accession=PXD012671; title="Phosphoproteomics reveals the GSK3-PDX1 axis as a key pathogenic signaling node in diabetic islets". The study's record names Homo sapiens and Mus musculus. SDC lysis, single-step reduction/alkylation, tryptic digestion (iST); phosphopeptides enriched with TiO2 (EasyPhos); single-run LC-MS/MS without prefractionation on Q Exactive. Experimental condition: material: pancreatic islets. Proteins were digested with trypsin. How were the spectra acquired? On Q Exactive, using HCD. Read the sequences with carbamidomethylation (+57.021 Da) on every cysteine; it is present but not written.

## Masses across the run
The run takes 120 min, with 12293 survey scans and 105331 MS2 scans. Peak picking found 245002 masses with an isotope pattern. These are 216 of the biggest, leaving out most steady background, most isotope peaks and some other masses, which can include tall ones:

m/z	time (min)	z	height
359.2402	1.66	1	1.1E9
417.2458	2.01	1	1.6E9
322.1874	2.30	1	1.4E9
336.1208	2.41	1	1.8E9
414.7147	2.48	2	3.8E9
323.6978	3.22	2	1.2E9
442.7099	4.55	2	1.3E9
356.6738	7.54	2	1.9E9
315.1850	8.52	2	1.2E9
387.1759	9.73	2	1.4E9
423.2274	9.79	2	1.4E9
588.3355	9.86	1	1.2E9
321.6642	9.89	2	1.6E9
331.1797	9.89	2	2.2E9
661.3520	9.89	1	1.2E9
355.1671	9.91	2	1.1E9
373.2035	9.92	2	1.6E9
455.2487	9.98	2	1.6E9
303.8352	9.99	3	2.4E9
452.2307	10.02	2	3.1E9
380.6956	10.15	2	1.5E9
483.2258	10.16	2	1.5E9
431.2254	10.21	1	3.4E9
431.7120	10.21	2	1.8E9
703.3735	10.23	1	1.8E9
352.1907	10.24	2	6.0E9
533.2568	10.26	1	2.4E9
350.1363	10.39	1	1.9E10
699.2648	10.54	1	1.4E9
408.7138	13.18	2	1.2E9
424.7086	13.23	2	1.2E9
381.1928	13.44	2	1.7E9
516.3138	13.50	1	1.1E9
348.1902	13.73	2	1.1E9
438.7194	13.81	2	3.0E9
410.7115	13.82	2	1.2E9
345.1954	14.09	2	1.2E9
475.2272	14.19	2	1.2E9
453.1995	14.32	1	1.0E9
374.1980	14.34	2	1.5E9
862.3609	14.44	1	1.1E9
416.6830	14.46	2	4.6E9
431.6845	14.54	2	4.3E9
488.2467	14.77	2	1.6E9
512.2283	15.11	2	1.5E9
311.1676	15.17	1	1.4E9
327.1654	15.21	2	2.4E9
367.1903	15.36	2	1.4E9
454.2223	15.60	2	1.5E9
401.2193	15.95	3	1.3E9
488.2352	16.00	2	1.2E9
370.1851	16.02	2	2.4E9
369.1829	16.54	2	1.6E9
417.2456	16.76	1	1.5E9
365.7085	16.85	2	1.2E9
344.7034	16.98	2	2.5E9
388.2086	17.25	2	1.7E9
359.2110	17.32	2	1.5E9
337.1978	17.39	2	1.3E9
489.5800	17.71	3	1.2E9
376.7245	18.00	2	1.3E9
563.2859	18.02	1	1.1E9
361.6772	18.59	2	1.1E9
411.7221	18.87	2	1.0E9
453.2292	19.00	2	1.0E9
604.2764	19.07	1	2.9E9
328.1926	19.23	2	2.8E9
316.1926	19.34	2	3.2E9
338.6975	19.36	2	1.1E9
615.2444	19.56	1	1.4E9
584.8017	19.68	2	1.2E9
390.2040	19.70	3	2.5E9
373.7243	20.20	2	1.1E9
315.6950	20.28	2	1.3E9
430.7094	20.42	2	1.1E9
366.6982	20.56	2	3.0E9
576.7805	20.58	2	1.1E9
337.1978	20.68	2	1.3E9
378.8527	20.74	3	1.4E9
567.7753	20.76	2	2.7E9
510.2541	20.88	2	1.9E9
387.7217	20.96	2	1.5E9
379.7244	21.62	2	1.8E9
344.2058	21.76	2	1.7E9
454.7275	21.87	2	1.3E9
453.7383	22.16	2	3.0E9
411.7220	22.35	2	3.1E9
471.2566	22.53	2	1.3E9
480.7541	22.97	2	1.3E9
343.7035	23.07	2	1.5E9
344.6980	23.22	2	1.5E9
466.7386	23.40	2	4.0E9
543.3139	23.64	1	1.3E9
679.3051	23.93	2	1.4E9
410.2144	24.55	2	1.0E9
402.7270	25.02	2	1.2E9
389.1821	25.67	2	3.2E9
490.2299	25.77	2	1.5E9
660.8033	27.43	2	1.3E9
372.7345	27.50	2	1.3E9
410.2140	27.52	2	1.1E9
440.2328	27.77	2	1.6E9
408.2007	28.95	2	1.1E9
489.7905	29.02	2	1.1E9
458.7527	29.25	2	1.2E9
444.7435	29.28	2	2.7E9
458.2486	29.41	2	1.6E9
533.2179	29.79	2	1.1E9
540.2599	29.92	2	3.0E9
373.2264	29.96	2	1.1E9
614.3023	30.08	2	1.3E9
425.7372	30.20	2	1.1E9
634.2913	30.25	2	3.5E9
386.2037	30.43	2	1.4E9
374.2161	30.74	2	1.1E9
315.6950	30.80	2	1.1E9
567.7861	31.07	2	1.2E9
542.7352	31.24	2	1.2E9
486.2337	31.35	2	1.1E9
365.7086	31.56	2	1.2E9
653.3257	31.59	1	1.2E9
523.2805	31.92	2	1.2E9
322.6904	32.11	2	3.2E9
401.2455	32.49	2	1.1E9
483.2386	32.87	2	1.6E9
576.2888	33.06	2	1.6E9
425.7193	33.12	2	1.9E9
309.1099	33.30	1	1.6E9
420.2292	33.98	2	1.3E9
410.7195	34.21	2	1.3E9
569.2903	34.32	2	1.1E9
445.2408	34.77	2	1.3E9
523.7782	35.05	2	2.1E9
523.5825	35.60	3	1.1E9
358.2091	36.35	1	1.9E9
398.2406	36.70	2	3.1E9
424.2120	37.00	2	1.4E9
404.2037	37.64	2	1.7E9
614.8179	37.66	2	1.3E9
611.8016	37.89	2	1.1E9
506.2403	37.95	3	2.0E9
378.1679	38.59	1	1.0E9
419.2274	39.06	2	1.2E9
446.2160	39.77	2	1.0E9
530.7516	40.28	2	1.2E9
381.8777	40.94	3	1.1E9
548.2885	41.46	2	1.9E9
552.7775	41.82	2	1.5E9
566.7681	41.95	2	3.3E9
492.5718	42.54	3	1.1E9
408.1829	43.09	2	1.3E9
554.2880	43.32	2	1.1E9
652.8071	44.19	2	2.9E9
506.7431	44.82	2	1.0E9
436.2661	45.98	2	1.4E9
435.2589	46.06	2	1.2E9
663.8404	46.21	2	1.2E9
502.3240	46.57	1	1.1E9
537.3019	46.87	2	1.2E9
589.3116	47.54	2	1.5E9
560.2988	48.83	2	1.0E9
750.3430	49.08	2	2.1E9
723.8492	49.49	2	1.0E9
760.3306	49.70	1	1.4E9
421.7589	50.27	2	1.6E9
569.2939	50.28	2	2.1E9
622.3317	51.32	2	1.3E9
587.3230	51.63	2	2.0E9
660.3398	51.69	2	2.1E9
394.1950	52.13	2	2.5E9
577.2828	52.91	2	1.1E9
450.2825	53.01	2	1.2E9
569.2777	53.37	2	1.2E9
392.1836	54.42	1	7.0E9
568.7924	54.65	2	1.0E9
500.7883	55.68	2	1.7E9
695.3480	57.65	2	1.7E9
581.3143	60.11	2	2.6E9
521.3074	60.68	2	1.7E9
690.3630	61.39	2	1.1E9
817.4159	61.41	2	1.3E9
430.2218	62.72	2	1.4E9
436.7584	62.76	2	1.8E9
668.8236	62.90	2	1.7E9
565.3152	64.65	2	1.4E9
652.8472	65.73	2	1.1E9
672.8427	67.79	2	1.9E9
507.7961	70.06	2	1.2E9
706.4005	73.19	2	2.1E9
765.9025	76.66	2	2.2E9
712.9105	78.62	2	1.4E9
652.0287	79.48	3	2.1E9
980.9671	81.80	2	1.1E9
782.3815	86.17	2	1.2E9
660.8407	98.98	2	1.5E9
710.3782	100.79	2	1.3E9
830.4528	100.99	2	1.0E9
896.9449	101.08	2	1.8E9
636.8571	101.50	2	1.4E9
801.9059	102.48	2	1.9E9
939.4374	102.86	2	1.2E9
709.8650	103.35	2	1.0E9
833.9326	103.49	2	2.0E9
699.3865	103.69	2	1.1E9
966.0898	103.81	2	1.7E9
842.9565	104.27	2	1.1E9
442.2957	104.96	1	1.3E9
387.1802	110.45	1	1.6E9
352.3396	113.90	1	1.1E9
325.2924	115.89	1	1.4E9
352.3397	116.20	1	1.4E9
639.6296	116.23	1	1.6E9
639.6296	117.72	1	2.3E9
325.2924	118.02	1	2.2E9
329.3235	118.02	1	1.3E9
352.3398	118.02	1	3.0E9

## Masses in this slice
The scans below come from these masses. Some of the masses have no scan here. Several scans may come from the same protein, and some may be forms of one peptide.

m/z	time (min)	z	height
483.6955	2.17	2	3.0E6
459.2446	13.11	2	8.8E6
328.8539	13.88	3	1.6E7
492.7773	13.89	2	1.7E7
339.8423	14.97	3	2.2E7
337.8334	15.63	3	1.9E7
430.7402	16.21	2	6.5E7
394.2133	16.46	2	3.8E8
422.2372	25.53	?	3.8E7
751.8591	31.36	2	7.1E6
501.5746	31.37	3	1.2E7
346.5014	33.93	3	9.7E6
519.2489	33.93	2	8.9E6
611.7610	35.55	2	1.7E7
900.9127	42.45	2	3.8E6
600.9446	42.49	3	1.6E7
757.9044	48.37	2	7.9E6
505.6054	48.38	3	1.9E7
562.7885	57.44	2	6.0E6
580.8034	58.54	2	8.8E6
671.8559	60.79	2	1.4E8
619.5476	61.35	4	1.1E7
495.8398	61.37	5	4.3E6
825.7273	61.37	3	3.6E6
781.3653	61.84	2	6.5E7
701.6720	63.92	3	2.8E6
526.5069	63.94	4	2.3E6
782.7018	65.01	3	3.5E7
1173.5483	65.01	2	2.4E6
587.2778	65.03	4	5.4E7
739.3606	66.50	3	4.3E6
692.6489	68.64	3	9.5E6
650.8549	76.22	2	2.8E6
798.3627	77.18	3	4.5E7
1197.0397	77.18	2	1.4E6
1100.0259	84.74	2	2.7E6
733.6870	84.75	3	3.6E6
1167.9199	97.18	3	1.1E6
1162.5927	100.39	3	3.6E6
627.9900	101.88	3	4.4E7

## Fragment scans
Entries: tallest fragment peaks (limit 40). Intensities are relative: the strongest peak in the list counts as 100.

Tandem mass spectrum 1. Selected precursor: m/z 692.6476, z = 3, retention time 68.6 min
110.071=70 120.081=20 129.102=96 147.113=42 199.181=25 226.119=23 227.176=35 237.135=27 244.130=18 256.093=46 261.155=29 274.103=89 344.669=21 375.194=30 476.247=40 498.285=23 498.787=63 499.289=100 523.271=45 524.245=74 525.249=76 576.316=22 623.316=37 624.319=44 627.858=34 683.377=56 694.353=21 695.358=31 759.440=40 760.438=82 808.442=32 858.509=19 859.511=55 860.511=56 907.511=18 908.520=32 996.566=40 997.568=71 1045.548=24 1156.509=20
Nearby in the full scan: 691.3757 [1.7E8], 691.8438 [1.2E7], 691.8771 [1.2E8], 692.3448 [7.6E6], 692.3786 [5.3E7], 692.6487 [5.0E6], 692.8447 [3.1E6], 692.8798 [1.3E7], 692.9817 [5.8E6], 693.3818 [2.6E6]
Fragment assignments:
y1 +K 147.11
y9 1156.51
y1-H2O 129.10
y2-H2O 244.13
imm. F 120.08
Ranked matches:
- FKDDVM[Oxidation]PATYCEIDLDK [tentative]

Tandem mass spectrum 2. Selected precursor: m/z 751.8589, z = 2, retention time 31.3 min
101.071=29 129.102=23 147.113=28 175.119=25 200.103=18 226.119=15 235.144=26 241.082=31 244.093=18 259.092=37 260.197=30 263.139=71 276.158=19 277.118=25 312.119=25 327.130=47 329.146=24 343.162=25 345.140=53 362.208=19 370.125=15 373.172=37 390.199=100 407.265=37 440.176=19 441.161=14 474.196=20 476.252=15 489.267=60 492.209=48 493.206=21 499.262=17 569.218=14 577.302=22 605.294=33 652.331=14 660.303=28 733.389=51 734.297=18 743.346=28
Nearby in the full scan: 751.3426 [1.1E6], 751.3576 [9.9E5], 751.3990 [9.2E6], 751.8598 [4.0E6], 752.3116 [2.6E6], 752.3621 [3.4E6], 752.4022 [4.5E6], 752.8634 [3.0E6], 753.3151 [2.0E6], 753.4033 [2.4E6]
Fragment assignments:
y1 +R 175.12
b4 499.26
parent-NH3++ 743.35
imm. Q 101.07
Ranked matches:
- RQVDEAEEEIER [tentative]

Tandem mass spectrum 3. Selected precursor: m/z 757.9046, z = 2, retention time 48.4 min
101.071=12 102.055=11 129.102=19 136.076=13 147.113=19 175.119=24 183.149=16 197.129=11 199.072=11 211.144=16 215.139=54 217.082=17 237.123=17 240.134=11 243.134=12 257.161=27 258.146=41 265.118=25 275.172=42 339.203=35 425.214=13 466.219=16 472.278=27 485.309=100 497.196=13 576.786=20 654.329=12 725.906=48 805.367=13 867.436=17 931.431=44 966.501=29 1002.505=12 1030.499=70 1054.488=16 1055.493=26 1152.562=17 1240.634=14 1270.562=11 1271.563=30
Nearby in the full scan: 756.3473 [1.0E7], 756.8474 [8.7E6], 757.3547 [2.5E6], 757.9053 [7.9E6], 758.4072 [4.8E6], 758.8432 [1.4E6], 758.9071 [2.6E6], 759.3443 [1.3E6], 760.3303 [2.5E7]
Fragment assignments:
y1 +K 147.11
y2 +Q 275.17
y4 +PI 485.31
b8 931.43
b8++ 466.22
b9 +V 1030.50
b11 +PI 1240.63
y1-H2O 129.10
y2-H2O 257.16
y2-NH3 258.15
b8-CH4SO 867.44
b9-CH4SO 966.50
a9 1002.51
parent-CH4SO++ 725.91
int(PIQ) 339.20
imm. Q 101.07
imm. E 102.06
Ranked matches:
- RVM[Oxidation]VDANEVPIQK [fairly confident]

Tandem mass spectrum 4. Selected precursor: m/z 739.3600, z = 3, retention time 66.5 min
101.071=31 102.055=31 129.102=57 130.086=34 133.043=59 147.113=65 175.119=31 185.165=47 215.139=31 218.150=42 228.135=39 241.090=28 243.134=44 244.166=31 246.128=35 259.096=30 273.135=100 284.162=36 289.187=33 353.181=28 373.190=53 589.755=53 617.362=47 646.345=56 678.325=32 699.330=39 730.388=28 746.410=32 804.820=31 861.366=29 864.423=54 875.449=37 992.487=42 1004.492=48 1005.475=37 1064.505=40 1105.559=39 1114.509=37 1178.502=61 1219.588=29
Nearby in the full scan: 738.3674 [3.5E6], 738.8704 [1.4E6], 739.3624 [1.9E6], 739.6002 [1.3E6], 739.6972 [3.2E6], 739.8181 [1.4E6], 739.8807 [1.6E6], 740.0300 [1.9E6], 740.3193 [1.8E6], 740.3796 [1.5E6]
Fragment assignments:
y1 +K 147.11
y2 +A 218.15
y3 +A 289.19
y7 617.36
y8 +E 746.41
y9 +E 875.45
y10 +E 1004.49
y12 +SQ 1219.59
b6 699.33
y1-H2O 129.10
y1-NH3 130.09
b3-NH3 353.18
a1 101.07
imm. E 102.06
Ranked matches:
- QQLEEALNASQEEEGSLAAAK [fairly confident]

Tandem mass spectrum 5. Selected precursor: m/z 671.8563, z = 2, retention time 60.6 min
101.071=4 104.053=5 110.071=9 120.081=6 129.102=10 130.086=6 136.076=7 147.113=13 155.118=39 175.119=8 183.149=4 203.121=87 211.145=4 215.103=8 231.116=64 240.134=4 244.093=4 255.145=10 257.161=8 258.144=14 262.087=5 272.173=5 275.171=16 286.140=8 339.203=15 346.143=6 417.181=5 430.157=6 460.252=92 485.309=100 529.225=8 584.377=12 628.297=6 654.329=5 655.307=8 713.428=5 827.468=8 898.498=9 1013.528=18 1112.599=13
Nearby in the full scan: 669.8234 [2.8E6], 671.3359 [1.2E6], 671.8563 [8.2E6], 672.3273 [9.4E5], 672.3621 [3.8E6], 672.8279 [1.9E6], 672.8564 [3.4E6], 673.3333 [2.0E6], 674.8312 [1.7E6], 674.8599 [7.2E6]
Compared with scan 3, this peptide measures about 172.10 Da lighter. The peaks in common include scan 3's y1, y2 and y4.
Fragment assignments:
y1 +K 147.11
y2 +Q 275.17
y4 +PI 485.31
y5 +V 584.38
y7 +NE 827.47
y8 +A 898.50
y9 +D 1013.53
y10 +V 1112.60
b2 +VM 231.12
y1-H2O 129.10
y1-NH3 130.09
y2-H2O 257.16
y2-NH3 258.14
a2 203.12
int(PI-CO) 183.15
int(PI) 211.15
int(VD) 215.10
int(NE) 244.09
int(VDA) 286.14
int(PIQ) 339.20
int(MVD) 346.14
int(MVDA) 417.18
int(DANE) 430.16
imm. Q 101.07
imm. M 104.05
Ranked matches:
- VMVDANEVPIQK [confident]

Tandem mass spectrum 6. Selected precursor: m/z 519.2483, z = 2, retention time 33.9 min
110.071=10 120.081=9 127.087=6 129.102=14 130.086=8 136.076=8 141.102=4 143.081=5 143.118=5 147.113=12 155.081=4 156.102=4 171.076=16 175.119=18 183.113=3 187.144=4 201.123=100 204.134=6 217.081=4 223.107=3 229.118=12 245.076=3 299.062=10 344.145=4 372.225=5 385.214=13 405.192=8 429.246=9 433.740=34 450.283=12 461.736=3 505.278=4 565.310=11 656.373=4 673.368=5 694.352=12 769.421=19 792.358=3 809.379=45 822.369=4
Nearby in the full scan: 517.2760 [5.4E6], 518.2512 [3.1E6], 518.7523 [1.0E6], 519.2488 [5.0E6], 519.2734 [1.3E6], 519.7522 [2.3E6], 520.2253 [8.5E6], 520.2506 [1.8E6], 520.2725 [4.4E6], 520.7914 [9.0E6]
Fragment assignments:
y1 +R 175.12
y3 +FK 450.28
y4 +D 565.31
y5 +E 694.35
y6 +D 809.38
y6++ 405.19
y7++ +I 461.74
b2 +DI 229.12
b3 +D 344.15
y6-NH3 792.36
a2 201.12
int(DE-CO) 217.08
int(DE) 245.08
imm. F 120.08
Ranked matches:
- DIDEDFKR [confident]

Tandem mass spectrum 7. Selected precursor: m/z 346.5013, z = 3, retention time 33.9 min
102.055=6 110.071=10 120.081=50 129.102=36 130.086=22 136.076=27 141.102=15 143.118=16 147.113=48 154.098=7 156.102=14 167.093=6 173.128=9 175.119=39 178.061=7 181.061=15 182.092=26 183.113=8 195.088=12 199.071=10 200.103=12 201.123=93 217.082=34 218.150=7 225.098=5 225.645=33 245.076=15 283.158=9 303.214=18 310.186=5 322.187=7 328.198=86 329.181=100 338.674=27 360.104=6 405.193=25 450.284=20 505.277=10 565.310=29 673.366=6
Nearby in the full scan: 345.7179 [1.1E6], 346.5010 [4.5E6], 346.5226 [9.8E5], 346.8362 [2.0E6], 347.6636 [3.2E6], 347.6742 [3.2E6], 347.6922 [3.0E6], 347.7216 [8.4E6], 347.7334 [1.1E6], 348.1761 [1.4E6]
The same neutral mass as scan 6, at another charge and at about the same time. Shared peaks include that scan's y1, y3, y4 and y6++.
Fragment assignments:
y1 +R 175.12
y2 +K 303.21
y3 +F 450.28
y3++ 225.65
y4 +D 565.31
y4++ 283.16
y6++ +DE 405.19
y5-H2O++ 338.67
a2 201.12
int(DED) 360.10
imm. E 102.06
imm. F 120.08
Ranked matches:
- DIDEDFKR [confident]

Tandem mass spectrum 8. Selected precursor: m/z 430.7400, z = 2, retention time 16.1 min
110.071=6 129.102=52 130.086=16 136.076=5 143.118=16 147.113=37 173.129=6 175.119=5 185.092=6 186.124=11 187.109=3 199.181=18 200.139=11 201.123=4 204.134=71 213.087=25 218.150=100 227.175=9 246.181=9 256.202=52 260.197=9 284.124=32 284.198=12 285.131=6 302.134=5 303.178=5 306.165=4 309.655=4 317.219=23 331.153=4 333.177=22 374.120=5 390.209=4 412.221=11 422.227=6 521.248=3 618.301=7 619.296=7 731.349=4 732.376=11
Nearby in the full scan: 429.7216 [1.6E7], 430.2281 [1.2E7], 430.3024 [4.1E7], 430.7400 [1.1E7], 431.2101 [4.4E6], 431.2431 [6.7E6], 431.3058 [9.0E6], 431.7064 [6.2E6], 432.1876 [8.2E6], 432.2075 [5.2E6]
Fragment assignments:
y1 +K 147.11
y2 +V 246.18
y5 +DEE 619.30
y6 +L 732.38
y1-H2O 129.10
y1-NH3 130.09
parent-NH3++ 422.23
Ranked matches:
- KLDEEVK [fairly confident]

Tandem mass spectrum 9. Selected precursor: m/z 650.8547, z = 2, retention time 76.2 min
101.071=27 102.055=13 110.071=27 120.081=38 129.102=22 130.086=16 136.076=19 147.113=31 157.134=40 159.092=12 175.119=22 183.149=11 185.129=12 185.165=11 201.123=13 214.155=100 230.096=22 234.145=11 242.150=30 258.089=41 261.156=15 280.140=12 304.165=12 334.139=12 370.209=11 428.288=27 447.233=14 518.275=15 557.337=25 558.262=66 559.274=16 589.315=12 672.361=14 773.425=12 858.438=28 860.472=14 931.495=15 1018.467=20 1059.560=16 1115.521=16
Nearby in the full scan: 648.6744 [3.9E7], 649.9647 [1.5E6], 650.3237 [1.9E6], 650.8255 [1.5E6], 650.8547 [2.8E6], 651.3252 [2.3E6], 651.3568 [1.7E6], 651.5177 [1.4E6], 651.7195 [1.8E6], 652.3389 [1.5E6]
Fragment assignments: nothing assigned
Ranked matches: not identified

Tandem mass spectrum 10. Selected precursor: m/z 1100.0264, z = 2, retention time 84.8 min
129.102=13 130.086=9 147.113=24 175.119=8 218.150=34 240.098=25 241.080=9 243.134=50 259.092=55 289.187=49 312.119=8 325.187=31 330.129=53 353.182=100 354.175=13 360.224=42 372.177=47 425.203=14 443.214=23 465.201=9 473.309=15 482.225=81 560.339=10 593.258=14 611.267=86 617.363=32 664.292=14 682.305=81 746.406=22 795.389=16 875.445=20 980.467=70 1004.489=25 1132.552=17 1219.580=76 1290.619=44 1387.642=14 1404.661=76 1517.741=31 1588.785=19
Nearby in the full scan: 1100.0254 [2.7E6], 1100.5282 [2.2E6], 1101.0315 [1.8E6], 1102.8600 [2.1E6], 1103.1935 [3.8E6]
Against scan 4, this peptide measures about 17.02 Da lighter. The peaks in common include scan 4's y1, y2, y3, y7, y8, y9, y10 and y12. Shifted by that mass: that scan's b6 to 682.31.
Fragment assignments:
y1 +K 147.11
y2 +A 218.15
y3 +A 289.19
y4 +A 360.22
y5 +L 473.31
y6 +S 560.34
y7 +G 617.36
y8 +E 746.41
y9 +E 875.45
y10 +E 1004.49
y11 +Q 1132.55
y12 +S 1219.58
y13 +A 1290.62
y14 +N 1404.66
y15 +L 1517.74
y16 +A 1588.79
b2 +[Gln->pyro-Glu]-QQ 240.10
b3 +L 353.18
b4 +E 482.23
b5 +E 611.27
b6 +A 682.31
b7 +L 795.39
b9 +NA 980.47
y1-H2O 129.10
y1-NH3 130.09
y14-NH3 1387.64
b4-NH3 465.20
b5-H2O 593.26
b6-H2O 664.29
a3 325.19
int(EE-H2O) 241.08
int(LE) 243.13
int(EE) 259.09
int(EEA-H2O) 312.12
int(EEA) 330.13
int(LEE) 372.18
int(LEEA) 443.21
Ranked matches:
- [Gln->pyro-Glu]-QQLEEALNASQEEEGSLAAAK [confident]

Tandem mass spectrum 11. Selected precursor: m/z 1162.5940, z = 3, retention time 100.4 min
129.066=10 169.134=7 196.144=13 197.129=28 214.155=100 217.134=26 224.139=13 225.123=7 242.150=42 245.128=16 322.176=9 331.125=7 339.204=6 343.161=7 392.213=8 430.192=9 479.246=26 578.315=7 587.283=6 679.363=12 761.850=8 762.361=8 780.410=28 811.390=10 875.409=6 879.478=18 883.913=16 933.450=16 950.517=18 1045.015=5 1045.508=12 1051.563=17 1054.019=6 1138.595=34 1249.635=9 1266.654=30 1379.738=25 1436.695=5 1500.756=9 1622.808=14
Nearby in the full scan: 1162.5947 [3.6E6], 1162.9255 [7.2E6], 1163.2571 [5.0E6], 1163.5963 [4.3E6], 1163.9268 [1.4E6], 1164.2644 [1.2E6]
Fragment assignments:
y4 392.21
y5 +S 479.25
y6 +V 578.32
y7 +T 679.36
y8 +T 780.41
y9 +V 879.48
y10 +A 950.52
y11 +T 1051.56
y12 +S 1138.60
y13 +Q 1266.65
y14 +I 1379.74
y30++ 1500.76
y32++ +PF 1622.81
b2 +QI 242.15
b3 +P 339.20
b20++ 1054.02
y13-NH3 1249.64
b2-H2O 224.14
b2-NH3 225.12
b3-NH3 322.18
b20-H2O++ 1045.02
b20-NH3++ 1045.51
a2 214.16
int(PF-CO) 217.13
int(PF) 245.13
int(SEN) 331.13
int(ENV) 343.16
int(VSEN) 430.19
int(PFPSGT) 587.28
Ranked matches:
- QIPFPSGTPLHANSMVSENVIQSTAVTTVSSGTK [fairly confident]

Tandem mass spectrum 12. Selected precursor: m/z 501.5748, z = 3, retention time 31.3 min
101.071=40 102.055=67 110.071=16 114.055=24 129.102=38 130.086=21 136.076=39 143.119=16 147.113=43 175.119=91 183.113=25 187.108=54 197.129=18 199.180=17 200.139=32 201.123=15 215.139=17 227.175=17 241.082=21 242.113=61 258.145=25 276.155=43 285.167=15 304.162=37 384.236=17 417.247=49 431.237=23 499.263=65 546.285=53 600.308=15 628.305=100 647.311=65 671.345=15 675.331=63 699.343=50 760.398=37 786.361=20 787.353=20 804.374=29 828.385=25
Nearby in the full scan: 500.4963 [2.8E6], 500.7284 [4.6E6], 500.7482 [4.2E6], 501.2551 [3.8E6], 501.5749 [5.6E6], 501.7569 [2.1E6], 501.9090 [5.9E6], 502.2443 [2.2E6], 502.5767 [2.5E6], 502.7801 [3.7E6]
Fragment assignments:
y1 +R 175.12
y2 +E 304.16
y3 +I 417.25
y4 +E 546.29
y5 +E 675.33
y6 +E 804.37
b2 +RQ 285.17
b3 +V 384.24
b4 +D 499.26
b5 +E 628.31
b6 +A 699.34
b7 +E 828.39
y6-H2O 786.36
y6-NH3 787.35
a5 600.31
a6 671.35
imm. Q 101.07
imm. E 102.06
Ranked matches:
- RQVDEAEEEIER [confident]

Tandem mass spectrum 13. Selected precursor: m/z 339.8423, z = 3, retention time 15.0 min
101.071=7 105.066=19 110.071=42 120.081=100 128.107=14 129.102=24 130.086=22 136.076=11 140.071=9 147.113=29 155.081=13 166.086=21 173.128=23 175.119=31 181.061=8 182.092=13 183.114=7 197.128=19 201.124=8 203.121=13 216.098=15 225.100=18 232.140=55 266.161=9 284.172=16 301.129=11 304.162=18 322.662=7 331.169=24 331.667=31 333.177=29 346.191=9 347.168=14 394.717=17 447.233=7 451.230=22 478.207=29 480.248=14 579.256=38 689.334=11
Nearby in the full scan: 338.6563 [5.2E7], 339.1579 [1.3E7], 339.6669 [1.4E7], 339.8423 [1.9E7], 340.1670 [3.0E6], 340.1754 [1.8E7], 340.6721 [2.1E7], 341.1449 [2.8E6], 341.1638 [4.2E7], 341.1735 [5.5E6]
Fragment assignments:
y1 +K 147.11
y2 +H 284.17
y3 +Y 447.23
y5 +NQ 689.33
b2 +SQ 216.10
y1-H2O 129.10
y1-NH3 130.09
y2-H2O 266.16
imm. Q 101.07
imm. H 110.07
imm. Y 136.08
Ranked matches:
- SQLNQYHK [confident]

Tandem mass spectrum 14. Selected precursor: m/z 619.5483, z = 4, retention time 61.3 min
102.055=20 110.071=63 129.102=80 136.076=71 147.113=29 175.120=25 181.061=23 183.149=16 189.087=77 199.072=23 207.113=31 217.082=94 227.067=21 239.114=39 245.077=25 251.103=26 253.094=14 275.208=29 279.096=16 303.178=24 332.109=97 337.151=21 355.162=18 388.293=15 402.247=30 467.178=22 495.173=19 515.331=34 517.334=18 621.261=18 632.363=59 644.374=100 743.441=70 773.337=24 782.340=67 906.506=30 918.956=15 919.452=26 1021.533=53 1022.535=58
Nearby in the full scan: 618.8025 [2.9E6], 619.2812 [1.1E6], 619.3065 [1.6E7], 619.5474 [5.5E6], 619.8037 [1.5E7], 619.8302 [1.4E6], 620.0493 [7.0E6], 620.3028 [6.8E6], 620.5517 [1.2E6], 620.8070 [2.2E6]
Fragment assignments:
y1 +K 147.11
y2 +K 275.21
y3 +I 388.29
y4 +E 517.33
y5 +D 632.36
y15++ 918.96
b2 +EN[Deamidated] 245.08
y1-H2O 129.10
b2-H2O 227.07
b6-H2O 621.26
b14-H2O++ 782.34
a1 102.06
a2 217.08
imm. H 110.07
imm. Y 136.08
y15++ 13C 919.45
Ranked matches:
- EN[Deamidated]GVTHPIDYHTTDYVDEIKK [fairly confident]

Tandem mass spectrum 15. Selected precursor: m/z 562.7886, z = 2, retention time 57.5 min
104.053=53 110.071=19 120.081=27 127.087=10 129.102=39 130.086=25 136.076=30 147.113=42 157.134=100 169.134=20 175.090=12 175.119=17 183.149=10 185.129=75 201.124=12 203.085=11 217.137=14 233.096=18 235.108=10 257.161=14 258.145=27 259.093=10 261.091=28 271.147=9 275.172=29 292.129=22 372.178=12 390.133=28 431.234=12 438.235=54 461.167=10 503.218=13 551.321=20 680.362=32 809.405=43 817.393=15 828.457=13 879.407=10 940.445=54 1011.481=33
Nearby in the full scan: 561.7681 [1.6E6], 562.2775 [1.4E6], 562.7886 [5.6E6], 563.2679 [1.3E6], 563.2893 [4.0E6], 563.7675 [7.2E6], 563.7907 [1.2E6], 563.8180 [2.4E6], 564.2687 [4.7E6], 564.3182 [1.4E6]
Fragment assignments:
y1 +K 147.11
y2 +Q 275.17
y3 +Y 438.24
y4 +I 551.32
y5 +E 680.36
y6 +E 809.41
y7 +M 940.45
y8 +A 1011.48
b2 +LA 185.13
y1-H2O 129.10
y1-NH3 130.09
y2-H2O 257.16
y2-NH3 258.15
a2 157.13
int(AM-CO) 175.09
int(AM) 203.09
int(ME-CO) 233.10
int(EE) 259.09
int(ME) 261.09
int(YQ) 292.13
int(EEI) 372.18
int(MEE) 390.13
int(AMEE) 461.17
int(MEEI) 503.22
imm. M 104.05
imm. Y 136.08
Ranked matches:
- LAMEEIYQK [confident]

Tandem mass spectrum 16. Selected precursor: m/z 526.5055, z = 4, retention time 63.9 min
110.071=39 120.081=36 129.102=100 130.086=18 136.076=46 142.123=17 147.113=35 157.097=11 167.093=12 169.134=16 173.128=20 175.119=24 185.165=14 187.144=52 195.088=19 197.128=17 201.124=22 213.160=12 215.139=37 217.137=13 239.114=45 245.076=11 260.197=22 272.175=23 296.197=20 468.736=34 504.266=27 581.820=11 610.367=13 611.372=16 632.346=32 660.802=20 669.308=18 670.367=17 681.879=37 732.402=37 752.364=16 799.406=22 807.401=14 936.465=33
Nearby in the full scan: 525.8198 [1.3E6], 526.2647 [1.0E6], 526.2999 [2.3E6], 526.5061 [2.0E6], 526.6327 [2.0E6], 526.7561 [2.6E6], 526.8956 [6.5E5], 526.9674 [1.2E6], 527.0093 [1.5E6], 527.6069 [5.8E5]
Fragment assignments:
y1 +K 147.11
y2 +I 260.20
y4 +DE 504.27
b2 +GV 157.10
b12++ 669.31
y1-NH3 130.09
a2 129.10
imm. H 110.07
imm. Y 136.08
Ranked matches:
- GVTHPIDYHTTDYVDEIK [fairly confident]

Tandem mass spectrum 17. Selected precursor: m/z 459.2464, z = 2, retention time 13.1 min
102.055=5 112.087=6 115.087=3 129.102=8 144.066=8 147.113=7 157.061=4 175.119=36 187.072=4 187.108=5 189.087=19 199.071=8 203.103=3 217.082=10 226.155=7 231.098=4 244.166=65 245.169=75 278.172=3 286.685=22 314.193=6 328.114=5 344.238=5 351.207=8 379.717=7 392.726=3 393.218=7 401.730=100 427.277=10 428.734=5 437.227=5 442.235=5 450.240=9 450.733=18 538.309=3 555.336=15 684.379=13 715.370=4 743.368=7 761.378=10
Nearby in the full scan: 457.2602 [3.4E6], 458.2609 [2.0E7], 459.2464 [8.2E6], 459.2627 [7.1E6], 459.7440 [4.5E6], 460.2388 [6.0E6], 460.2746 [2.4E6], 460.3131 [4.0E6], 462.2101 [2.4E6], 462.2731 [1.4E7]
Fragment assignments:
y1 +R 175.12
y4++ +QLR 286.69
y5++ +E 351.21
y6++ +T 401.73
b2 +DT 217.08
b6 743.37
y2-NH3 314.19
y3-NH3 427.28
y4-NH3 555.34
y4-NH3++ 278.17
y5-NH3 684.38
y6-H2O++ 392.73
y6-NH3++ 393.22
b2-H2O 199.07
b3-H2O 328.11
a2 189.09
a6 715.37
parent-H2O++ 450.24
parent-NH3++ 450.73
int(TE-CO) 203.10
int(TE) 231.10
imm. E 102.06
imm. R-NH3 112.09
Ranked matches:
- DTEQLRR [fairly confident]

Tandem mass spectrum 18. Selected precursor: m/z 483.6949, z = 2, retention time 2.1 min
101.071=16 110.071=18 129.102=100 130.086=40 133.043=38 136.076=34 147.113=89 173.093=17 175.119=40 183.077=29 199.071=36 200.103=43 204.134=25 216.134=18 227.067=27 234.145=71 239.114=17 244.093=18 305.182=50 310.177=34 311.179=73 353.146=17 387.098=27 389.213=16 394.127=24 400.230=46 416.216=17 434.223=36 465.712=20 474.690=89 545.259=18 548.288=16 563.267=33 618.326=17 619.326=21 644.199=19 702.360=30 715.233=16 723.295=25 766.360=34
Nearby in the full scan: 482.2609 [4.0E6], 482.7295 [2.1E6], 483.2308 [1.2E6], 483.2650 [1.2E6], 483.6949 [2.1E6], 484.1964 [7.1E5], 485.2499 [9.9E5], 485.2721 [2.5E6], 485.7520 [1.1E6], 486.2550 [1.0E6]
Fragment assignments:
y1 +K 147.11
y2 +S 234.15
y3 +A 305.18
y4 +E 434.22
y5 +E 563.27
y6 +C 723.30
b2 +QD 244.09
y1-H2O 129.10
y1-NH3 130.09
y2-H2O 216.13
y4-H2O 416.22
y5-H2O 545.26
y6-H2O++ 353.15
b2-NH3 227.07
b3-NH3 387.10
b5-H2O 644.20
b6-H2O 715.23
a1 101.07
parent-H2O++ 474.69
imm. C(cam) 133.04
Ranked matches:
- QDCEEASK [confident]

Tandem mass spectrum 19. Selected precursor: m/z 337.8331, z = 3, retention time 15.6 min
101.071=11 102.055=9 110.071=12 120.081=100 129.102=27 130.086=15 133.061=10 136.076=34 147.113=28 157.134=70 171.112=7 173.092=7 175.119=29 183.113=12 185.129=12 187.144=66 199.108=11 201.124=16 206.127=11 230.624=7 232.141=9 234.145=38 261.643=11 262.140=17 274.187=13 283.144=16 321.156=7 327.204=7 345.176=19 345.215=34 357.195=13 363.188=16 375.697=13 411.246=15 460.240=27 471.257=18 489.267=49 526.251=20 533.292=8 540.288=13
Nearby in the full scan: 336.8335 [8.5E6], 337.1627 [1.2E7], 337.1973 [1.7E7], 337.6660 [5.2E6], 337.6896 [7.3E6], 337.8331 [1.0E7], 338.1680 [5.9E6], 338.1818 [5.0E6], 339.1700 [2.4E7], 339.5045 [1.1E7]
Fragment assignments:
y1 +R 175.12
y2 +V 274.19
y3 +H 411.25
y3++ 206.13
y4 +E 540.29
y4-H2O++ 261.64
y6-H2O++ 375.70
imm. Q 101.07
imm. E 102.06
imm. H 110.07
Ranked matches:
- DQEVEHVR [fairly confident]

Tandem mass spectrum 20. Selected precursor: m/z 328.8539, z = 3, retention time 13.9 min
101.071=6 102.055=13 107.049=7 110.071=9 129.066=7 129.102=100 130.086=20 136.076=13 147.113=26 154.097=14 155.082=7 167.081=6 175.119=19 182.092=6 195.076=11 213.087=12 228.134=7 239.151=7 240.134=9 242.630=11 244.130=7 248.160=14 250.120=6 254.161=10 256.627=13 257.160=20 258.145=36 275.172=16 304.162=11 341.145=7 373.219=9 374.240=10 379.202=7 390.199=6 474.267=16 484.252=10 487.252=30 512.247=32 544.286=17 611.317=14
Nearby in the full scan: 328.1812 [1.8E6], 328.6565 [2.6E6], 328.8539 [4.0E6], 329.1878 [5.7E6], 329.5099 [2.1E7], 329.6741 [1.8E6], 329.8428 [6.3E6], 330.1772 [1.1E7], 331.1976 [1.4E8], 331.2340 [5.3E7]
Fragment assignments:
y1 +K 147.11
y2 +Q 275.17
y3 +V 374.24
b2 +PR 254.16
b4 +EE 512.25
b4++ 256.63
b5 +V 611.32
y1-H2O 129.10
y1-NH3 130.09
y2-H2O 257.16
y2-NH3 258.15
a4 484.25
imm. Q 101.07
imm. E 102.06
Ranked matches:
- PREEVVQK [fairly confident]

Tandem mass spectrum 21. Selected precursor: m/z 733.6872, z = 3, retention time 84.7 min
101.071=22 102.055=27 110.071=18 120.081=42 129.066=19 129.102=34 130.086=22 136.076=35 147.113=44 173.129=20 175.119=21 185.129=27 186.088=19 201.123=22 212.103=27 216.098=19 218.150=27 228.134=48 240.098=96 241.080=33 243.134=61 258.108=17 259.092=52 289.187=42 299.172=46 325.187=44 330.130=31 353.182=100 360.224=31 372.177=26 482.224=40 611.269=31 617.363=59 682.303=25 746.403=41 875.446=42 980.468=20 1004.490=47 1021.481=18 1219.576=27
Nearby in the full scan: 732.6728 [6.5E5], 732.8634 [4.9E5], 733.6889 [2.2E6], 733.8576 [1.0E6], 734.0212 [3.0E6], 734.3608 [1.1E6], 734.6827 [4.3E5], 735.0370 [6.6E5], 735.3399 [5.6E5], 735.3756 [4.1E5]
Same neutral mass as scan 10, in a different charge state and at about the same time. The peaks in common include scan 10's y2, y3, y4, y7, y8, y9, y10 and y12.
Fragment assignments:
y1 +K 147.11
y2 +A 218.15
y3 +A 289.19
y4 +A 360.22
y7 +GSL 617.36
y8 +E 746.40
y9 +E 875.45
y10 +E 1004.49
y12 +SQ 1219.58
b2 +[Gln->pyro-Glu]-QQ 240.10
b3 +L 353.18
b4 +E 482.22
b5 +E 611.27
b6 +A 682.30
b9 +LNA 980.47
y1-H2O 129.10
y1-NH3 130.09
y2-NH3 201.12
a2 212.10
a3 325.19
int(AL) 185.13
int(NA) 186.09
int(SQ) 216.10
int(LN) 228.13
int(EE-H2O) 241.08
int(LE) 243.13
int(QE) 258.11
int(EE) 259.09
int(ALN) 299.17
int(EEA) 330.13
int(LEE) 372.18
imm. Q 101.07
imm. E 102.06
Ranked matches:
- [Gln->pyro-Glu]-QQLEEALNASQEEEGSLAAAK [confident]

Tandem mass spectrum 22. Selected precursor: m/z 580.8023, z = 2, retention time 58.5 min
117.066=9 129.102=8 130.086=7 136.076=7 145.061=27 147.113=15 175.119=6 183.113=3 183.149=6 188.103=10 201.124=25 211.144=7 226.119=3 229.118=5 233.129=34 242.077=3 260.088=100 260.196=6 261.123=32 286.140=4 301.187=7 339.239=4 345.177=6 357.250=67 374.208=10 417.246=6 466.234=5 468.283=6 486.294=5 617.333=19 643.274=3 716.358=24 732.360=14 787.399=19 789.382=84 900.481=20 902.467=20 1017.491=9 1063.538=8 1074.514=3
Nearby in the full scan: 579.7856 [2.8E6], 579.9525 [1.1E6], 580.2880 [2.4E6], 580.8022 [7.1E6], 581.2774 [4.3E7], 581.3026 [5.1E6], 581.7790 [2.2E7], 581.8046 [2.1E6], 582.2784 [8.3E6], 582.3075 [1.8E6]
Fragment assignments:
y1 +R 175.12
y3 +LE 417.25
y6 +PSD 716.36
y7 +A 787.40
y8 +I 900.48
y9 +Y 1063.54
b2 +PY 261.12
b3 +I 374.21
a2 233.13
imm. Y 136.08
Ranked matches:
- PYIAPSDLER [confident]

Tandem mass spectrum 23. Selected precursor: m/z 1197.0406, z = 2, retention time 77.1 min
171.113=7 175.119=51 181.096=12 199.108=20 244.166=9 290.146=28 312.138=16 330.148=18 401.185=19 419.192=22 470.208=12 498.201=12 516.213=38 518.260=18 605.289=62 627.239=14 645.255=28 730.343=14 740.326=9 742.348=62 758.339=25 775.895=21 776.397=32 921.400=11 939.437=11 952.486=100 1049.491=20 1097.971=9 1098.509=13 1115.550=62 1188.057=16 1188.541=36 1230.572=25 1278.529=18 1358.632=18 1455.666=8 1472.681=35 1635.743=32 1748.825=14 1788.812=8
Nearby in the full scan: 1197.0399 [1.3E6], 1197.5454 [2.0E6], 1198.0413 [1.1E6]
Fragment assignments:
y1 +R 175.12
y2 +D 290.15
y3 +E 419.19
y4 +V 518.26
y5 +S 605.29
y6 +H 742.35
y8 +PI 952.49
y9 +Y 1115.55
y10 +D 1230.57
y11 +Q 1358.63
y12 +N 1472.68
y13 +Y 1635.74
y14 +L 1748.83
y15++ +E 939.44
b2 +PT 199.11
b3 +M 330.15
b4 +A 401.19
b5 +D 516.21
b6 +E 645.26
b7 +L 758.34
b8 +Y 921.40
b11 +NQD 1278.53
b2-H2O 181.10
b3-H2O 312.14
b5-H2O 498.20
b6-H2O 627.24
b7-H2O 740.33
a2 171.11
a7 730.34
Ranked matches:
- PTMADELYNQDYPIHSVEDR [confident]

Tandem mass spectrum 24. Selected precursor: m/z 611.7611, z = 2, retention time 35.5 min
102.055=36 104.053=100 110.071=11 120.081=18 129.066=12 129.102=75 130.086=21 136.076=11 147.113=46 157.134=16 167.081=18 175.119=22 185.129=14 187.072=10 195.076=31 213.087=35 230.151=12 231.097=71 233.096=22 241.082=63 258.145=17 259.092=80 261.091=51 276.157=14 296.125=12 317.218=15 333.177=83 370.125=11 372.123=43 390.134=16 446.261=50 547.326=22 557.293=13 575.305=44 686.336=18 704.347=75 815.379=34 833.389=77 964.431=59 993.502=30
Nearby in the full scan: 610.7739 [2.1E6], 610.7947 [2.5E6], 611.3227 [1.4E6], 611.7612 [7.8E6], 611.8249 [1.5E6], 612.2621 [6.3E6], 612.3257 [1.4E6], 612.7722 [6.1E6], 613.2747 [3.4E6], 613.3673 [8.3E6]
Fragment assignments:
y1 +K 147.11
y2 +E 276.16
y3 +G 333.18
y4 +L 446.26
y5 +E 575.31
y6 +E 704.35
y7 +E 833.39
y8 +M 964.43
b2 +EE 259.09
b3 +M 390.13
y1-H2O 129.10
y1-NH3 130.09
y2-H2O 258.15
y5-H2O 557.29
y6-H2O 686.34
y7-H2O 815.38
b2-H2O 241.08
b3-H2O 372.12
a1 102.06
a2 231.10
int(GE) 187.07
int(EM-CO) 233.10
int(EM) 261.09
imm. M 104.05
Ranked matches:
- EEMEEELGEK [confident]

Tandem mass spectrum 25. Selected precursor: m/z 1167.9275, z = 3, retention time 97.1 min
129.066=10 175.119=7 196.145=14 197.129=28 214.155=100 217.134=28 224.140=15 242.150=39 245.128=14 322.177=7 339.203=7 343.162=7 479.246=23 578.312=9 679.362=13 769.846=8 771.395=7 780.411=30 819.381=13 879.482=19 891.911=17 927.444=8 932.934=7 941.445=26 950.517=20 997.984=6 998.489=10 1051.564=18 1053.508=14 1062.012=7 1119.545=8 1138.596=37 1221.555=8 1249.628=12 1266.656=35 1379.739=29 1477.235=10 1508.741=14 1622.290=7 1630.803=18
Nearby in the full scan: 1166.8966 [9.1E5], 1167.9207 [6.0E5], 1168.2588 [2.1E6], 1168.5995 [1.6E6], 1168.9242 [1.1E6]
Against scan 11, the neutral mass is about 16.00 Da heavier. Recurring here: scan 11's y7, y8, y9, y10, y11, y12, y13 and y14. Moved by the same mass, divided by the ion's charge: that scan's b20++ to 1062.01, y30++ to 1508.74, y32++ to 1630.80.
Fragment assignments:
y5 479.25
y6 +V 578.31
y7 +T 679.36
y8 +T 780.41
y9 +V 879.48
y10 +A 950.52
y11 +T 1051.56
y12 +S 1138.60
y13 +Q 1266.66
y14 +I 1379.74
y30++ 1508.74
y32++ +PF 1630.80
b2 +QI 242.15
b3 +P 339.20
b20++ 1062.01
y13-NH3 1249.63
y22-H2O++ 1119.55
y32-NH3++ 1622.29
b2-H2O 224.14
b3-NH3 322.18
b20-NH3++ 1053.51
a2 214.16
int(PF-CO) 217.13
int(PF) 245.13
int(ENV) 343.16
Ranked matches:
- QIPFPSGTPLHANSM[Oxidation]VSENVIQSTAVTTVSSGTK [fairly confident]

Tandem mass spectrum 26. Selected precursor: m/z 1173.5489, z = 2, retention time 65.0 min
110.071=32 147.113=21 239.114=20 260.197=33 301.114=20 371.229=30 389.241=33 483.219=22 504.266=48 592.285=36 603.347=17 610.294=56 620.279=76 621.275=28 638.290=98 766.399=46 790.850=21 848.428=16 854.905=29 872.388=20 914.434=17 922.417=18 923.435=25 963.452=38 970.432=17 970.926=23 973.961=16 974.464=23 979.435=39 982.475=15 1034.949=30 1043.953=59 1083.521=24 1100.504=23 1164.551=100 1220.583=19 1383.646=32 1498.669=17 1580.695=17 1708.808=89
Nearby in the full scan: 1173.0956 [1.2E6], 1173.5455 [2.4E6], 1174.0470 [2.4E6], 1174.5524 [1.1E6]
Compared with scan 16, this peptide measures about 243.09 Da heavier. Shared peaks include scan 16's y1, y2 and y4. Shifted by that mass, divided by the ion's charge: scan 16's b12++ to 790.85 (b14++ here).
Fragment assignments:
y1 +K 147.11
y2 +I 260.20
y3 +E 389.24
y4 +D 504.27
y6 +YV 766.40
y8 +TD 982.48
y9 +T 1083.52
y10 +H 1220.58
y11 +Y 1383.65
y12 +D 1498.67
y14 +PI 1708.81
y14++ 854.91
y15++ +H 923.44
y16++ +T 973.96
b3 +ENG 301.11
b6 +VTH 638.29
b8 +PI 848.43
b9 +D 963.45
b14 1580.70
b14++ 790.85
b15++ +Y 872.39
b17++ +VD 979.44
b18++ +E 1043.95
b19++ +I 1100.50
y3-H2O 371.23
y15-H2O++ 914.43
b5-H2O 483.22
b6-H2O 620.28
b17-H2O++ 970.43
b17-NH3++ 970.93
b18-H2O++ 1034.95
a6 610.29
parent-H2O++ 1164.55
int(TH) 239.11
imm. H 110.07
y16++ 13C 974.46
Ranked matches:
- ENGVTHPIDYHTTDYVDEIK [confident]

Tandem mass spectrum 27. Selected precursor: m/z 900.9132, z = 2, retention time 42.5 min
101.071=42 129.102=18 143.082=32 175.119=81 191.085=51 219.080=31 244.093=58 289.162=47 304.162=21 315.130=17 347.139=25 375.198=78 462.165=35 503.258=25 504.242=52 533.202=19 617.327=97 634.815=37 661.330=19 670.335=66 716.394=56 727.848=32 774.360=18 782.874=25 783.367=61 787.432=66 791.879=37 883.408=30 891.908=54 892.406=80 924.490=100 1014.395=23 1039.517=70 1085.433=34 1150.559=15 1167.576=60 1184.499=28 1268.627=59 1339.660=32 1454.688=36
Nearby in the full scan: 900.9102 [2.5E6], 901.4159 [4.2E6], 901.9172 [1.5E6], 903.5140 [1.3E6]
Fragment assignments:
y1 +R 175.12
y2 +E 304.16
y3 +A 375.20
y4 +E 504.24
y5 +L 617.33
y6 +V 716.39
y7 +A 787.43
y8 +H 924.49
y9 +D 1039.52
y10 +Q 1167.58
y11 +T 1268.63
y11++ 634.82
y12 +A 1339.66
y12++ 670.34
y13 +D 1454.69
y13++ 727.85
y14++ +Q 791.88
b2 +SM 219.08
b3 +Q 347.14
b4 +D 462.17
b5 +A 533.20
b9 1014.40
b10 +A 1085.43
b11 +V 1184.50
y10-NH3 1150.56
y12-H2O++ 661.33
y14-H2O++ 782.87
y14-NH3++ 783.37
a2 191.09
parent-H2O++ 891.91
parent-NH3++ 892.41
int(QD) 244.09
int(QDA) 315.13
imm. Q 101.07
Ranked matches:
- SMQDATQDHAVLEAER [confident]

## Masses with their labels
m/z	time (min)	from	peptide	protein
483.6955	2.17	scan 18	QDCEEASK	CGN
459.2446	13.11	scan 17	DTEQLRR	CGN
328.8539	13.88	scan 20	PREEVVQK	-
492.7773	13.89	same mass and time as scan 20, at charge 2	PREEVVQK	-
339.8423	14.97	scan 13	SQLNQYHK	POF1B
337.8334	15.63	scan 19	DQEVEHVR	CGN
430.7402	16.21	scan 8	KLDEEVK	CGN (or a close relative)
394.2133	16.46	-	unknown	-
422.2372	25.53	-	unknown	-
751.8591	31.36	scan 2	RQVDEAEEEIER (uncertain)	CGN, if the peptide is right
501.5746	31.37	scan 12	RQVDEAEEEIER	CGN
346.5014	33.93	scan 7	DIDEDFKR	ATL2
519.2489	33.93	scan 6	DIDEDFKR	ATL2
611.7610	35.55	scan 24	EEMEEELGEK	CGN
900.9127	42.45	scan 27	SMQDATQDHAVLEAER	CGN
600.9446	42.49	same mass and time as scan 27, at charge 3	SMQDATQDHAVLEAER	CGN
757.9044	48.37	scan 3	RVM[Oxidation]VDANEVPIQK	GATM
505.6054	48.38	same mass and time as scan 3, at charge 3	RVM[Oxidation]VDANEVPIQK	GATM
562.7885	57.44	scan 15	LAMEEIYQK	ATL2
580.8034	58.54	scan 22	PYIAPSDLER	ATL2
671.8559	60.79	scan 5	VMVDANEVPIQK	GATM
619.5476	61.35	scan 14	EN[Deamidated]GVTHPIDYHTTDYVDEIKK	VAT1
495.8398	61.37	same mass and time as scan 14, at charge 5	EN[Deamidated]GVTHPIDYHTTDYVDEIKK	VAT1
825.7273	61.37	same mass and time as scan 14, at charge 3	EN[Deamidated]GVTHPIDYHTTDYVDEIKK	VAT1
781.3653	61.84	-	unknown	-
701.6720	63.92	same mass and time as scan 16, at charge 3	GVTHPIDYHTTDYVDEIK	VAT1
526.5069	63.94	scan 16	GVTHPIDYHTTDYVDEIK	VAT1
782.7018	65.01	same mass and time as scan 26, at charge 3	ENGVTHPIDYHTTDYVDEIK	VAT1
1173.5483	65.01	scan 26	ENGVTHPIDYHTTDYVDEIK	VAT1
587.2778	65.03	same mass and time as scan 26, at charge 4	ENGVTHPIDYHTTDYVDEIK	VAT1
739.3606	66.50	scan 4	QQLEEALNASQEEEGSLAAAK	CGN
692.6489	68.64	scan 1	FKDDVM[Oxidation]PATYCEIDLDK (uncertain)	TM9SF3, if the peptide is right
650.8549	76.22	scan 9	unknown	-
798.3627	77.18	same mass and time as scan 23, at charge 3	PTMADELYNQDYPIHSVEDR	GATM
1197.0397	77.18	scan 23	PTMADELYNQDYPIHSVEDR	GATM
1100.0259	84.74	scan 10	[Gln->pyro-Glu]-QQLEEALNASQEEEGSLAAAK	CGN
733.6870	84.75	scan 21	[Gln->pyro-Glu]-QQLEEALNASQEEEGSLAAAK	CGN
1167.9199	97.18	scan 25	QIPFPSGTPLHANSM[Oxidation]VSENVIQSTAVTTVSSGTK	AIMP1
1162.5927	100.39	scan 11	QIPFPSGTPLHANSMVSENVIQSTAVTTVSSGTK	AIMP1
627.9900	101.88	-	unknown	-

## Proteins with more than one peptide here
- Scans 3, 5 and 23: 3 peptides of Glycine amidinotransferase, mitochondrial (GATM, P50440). These scans cover residues 216-235 and 369-381 of its 423 residues.
- Scans 4, 8, 10, 12, 17, 18, 19, 21, 24 and 27: 8 peptides of Cingulin (CGN, Q9P2M7). These scans cover residues 374-380, 512-519, 525-547, 597-606, 695-702, 775-795 and 1112-1123 of its 1203 residues. 1 of the peptides could also come from a close relative. Scan 2 may belong here too.
- Scans 6, 7, 15 and 22: 3 peptides of Atlastin-2 (ATL2, Q8NHH9). These scans cover residues 226-234, 315-322 and 407-416 of its 583 residues.
- Scans 14, 16 and 26: 3 peptides of Synaptic vesicle membrane protein VAT-1 homolog (VAT1, Q99536). These scans cover residues 231-251 of its 393 residues.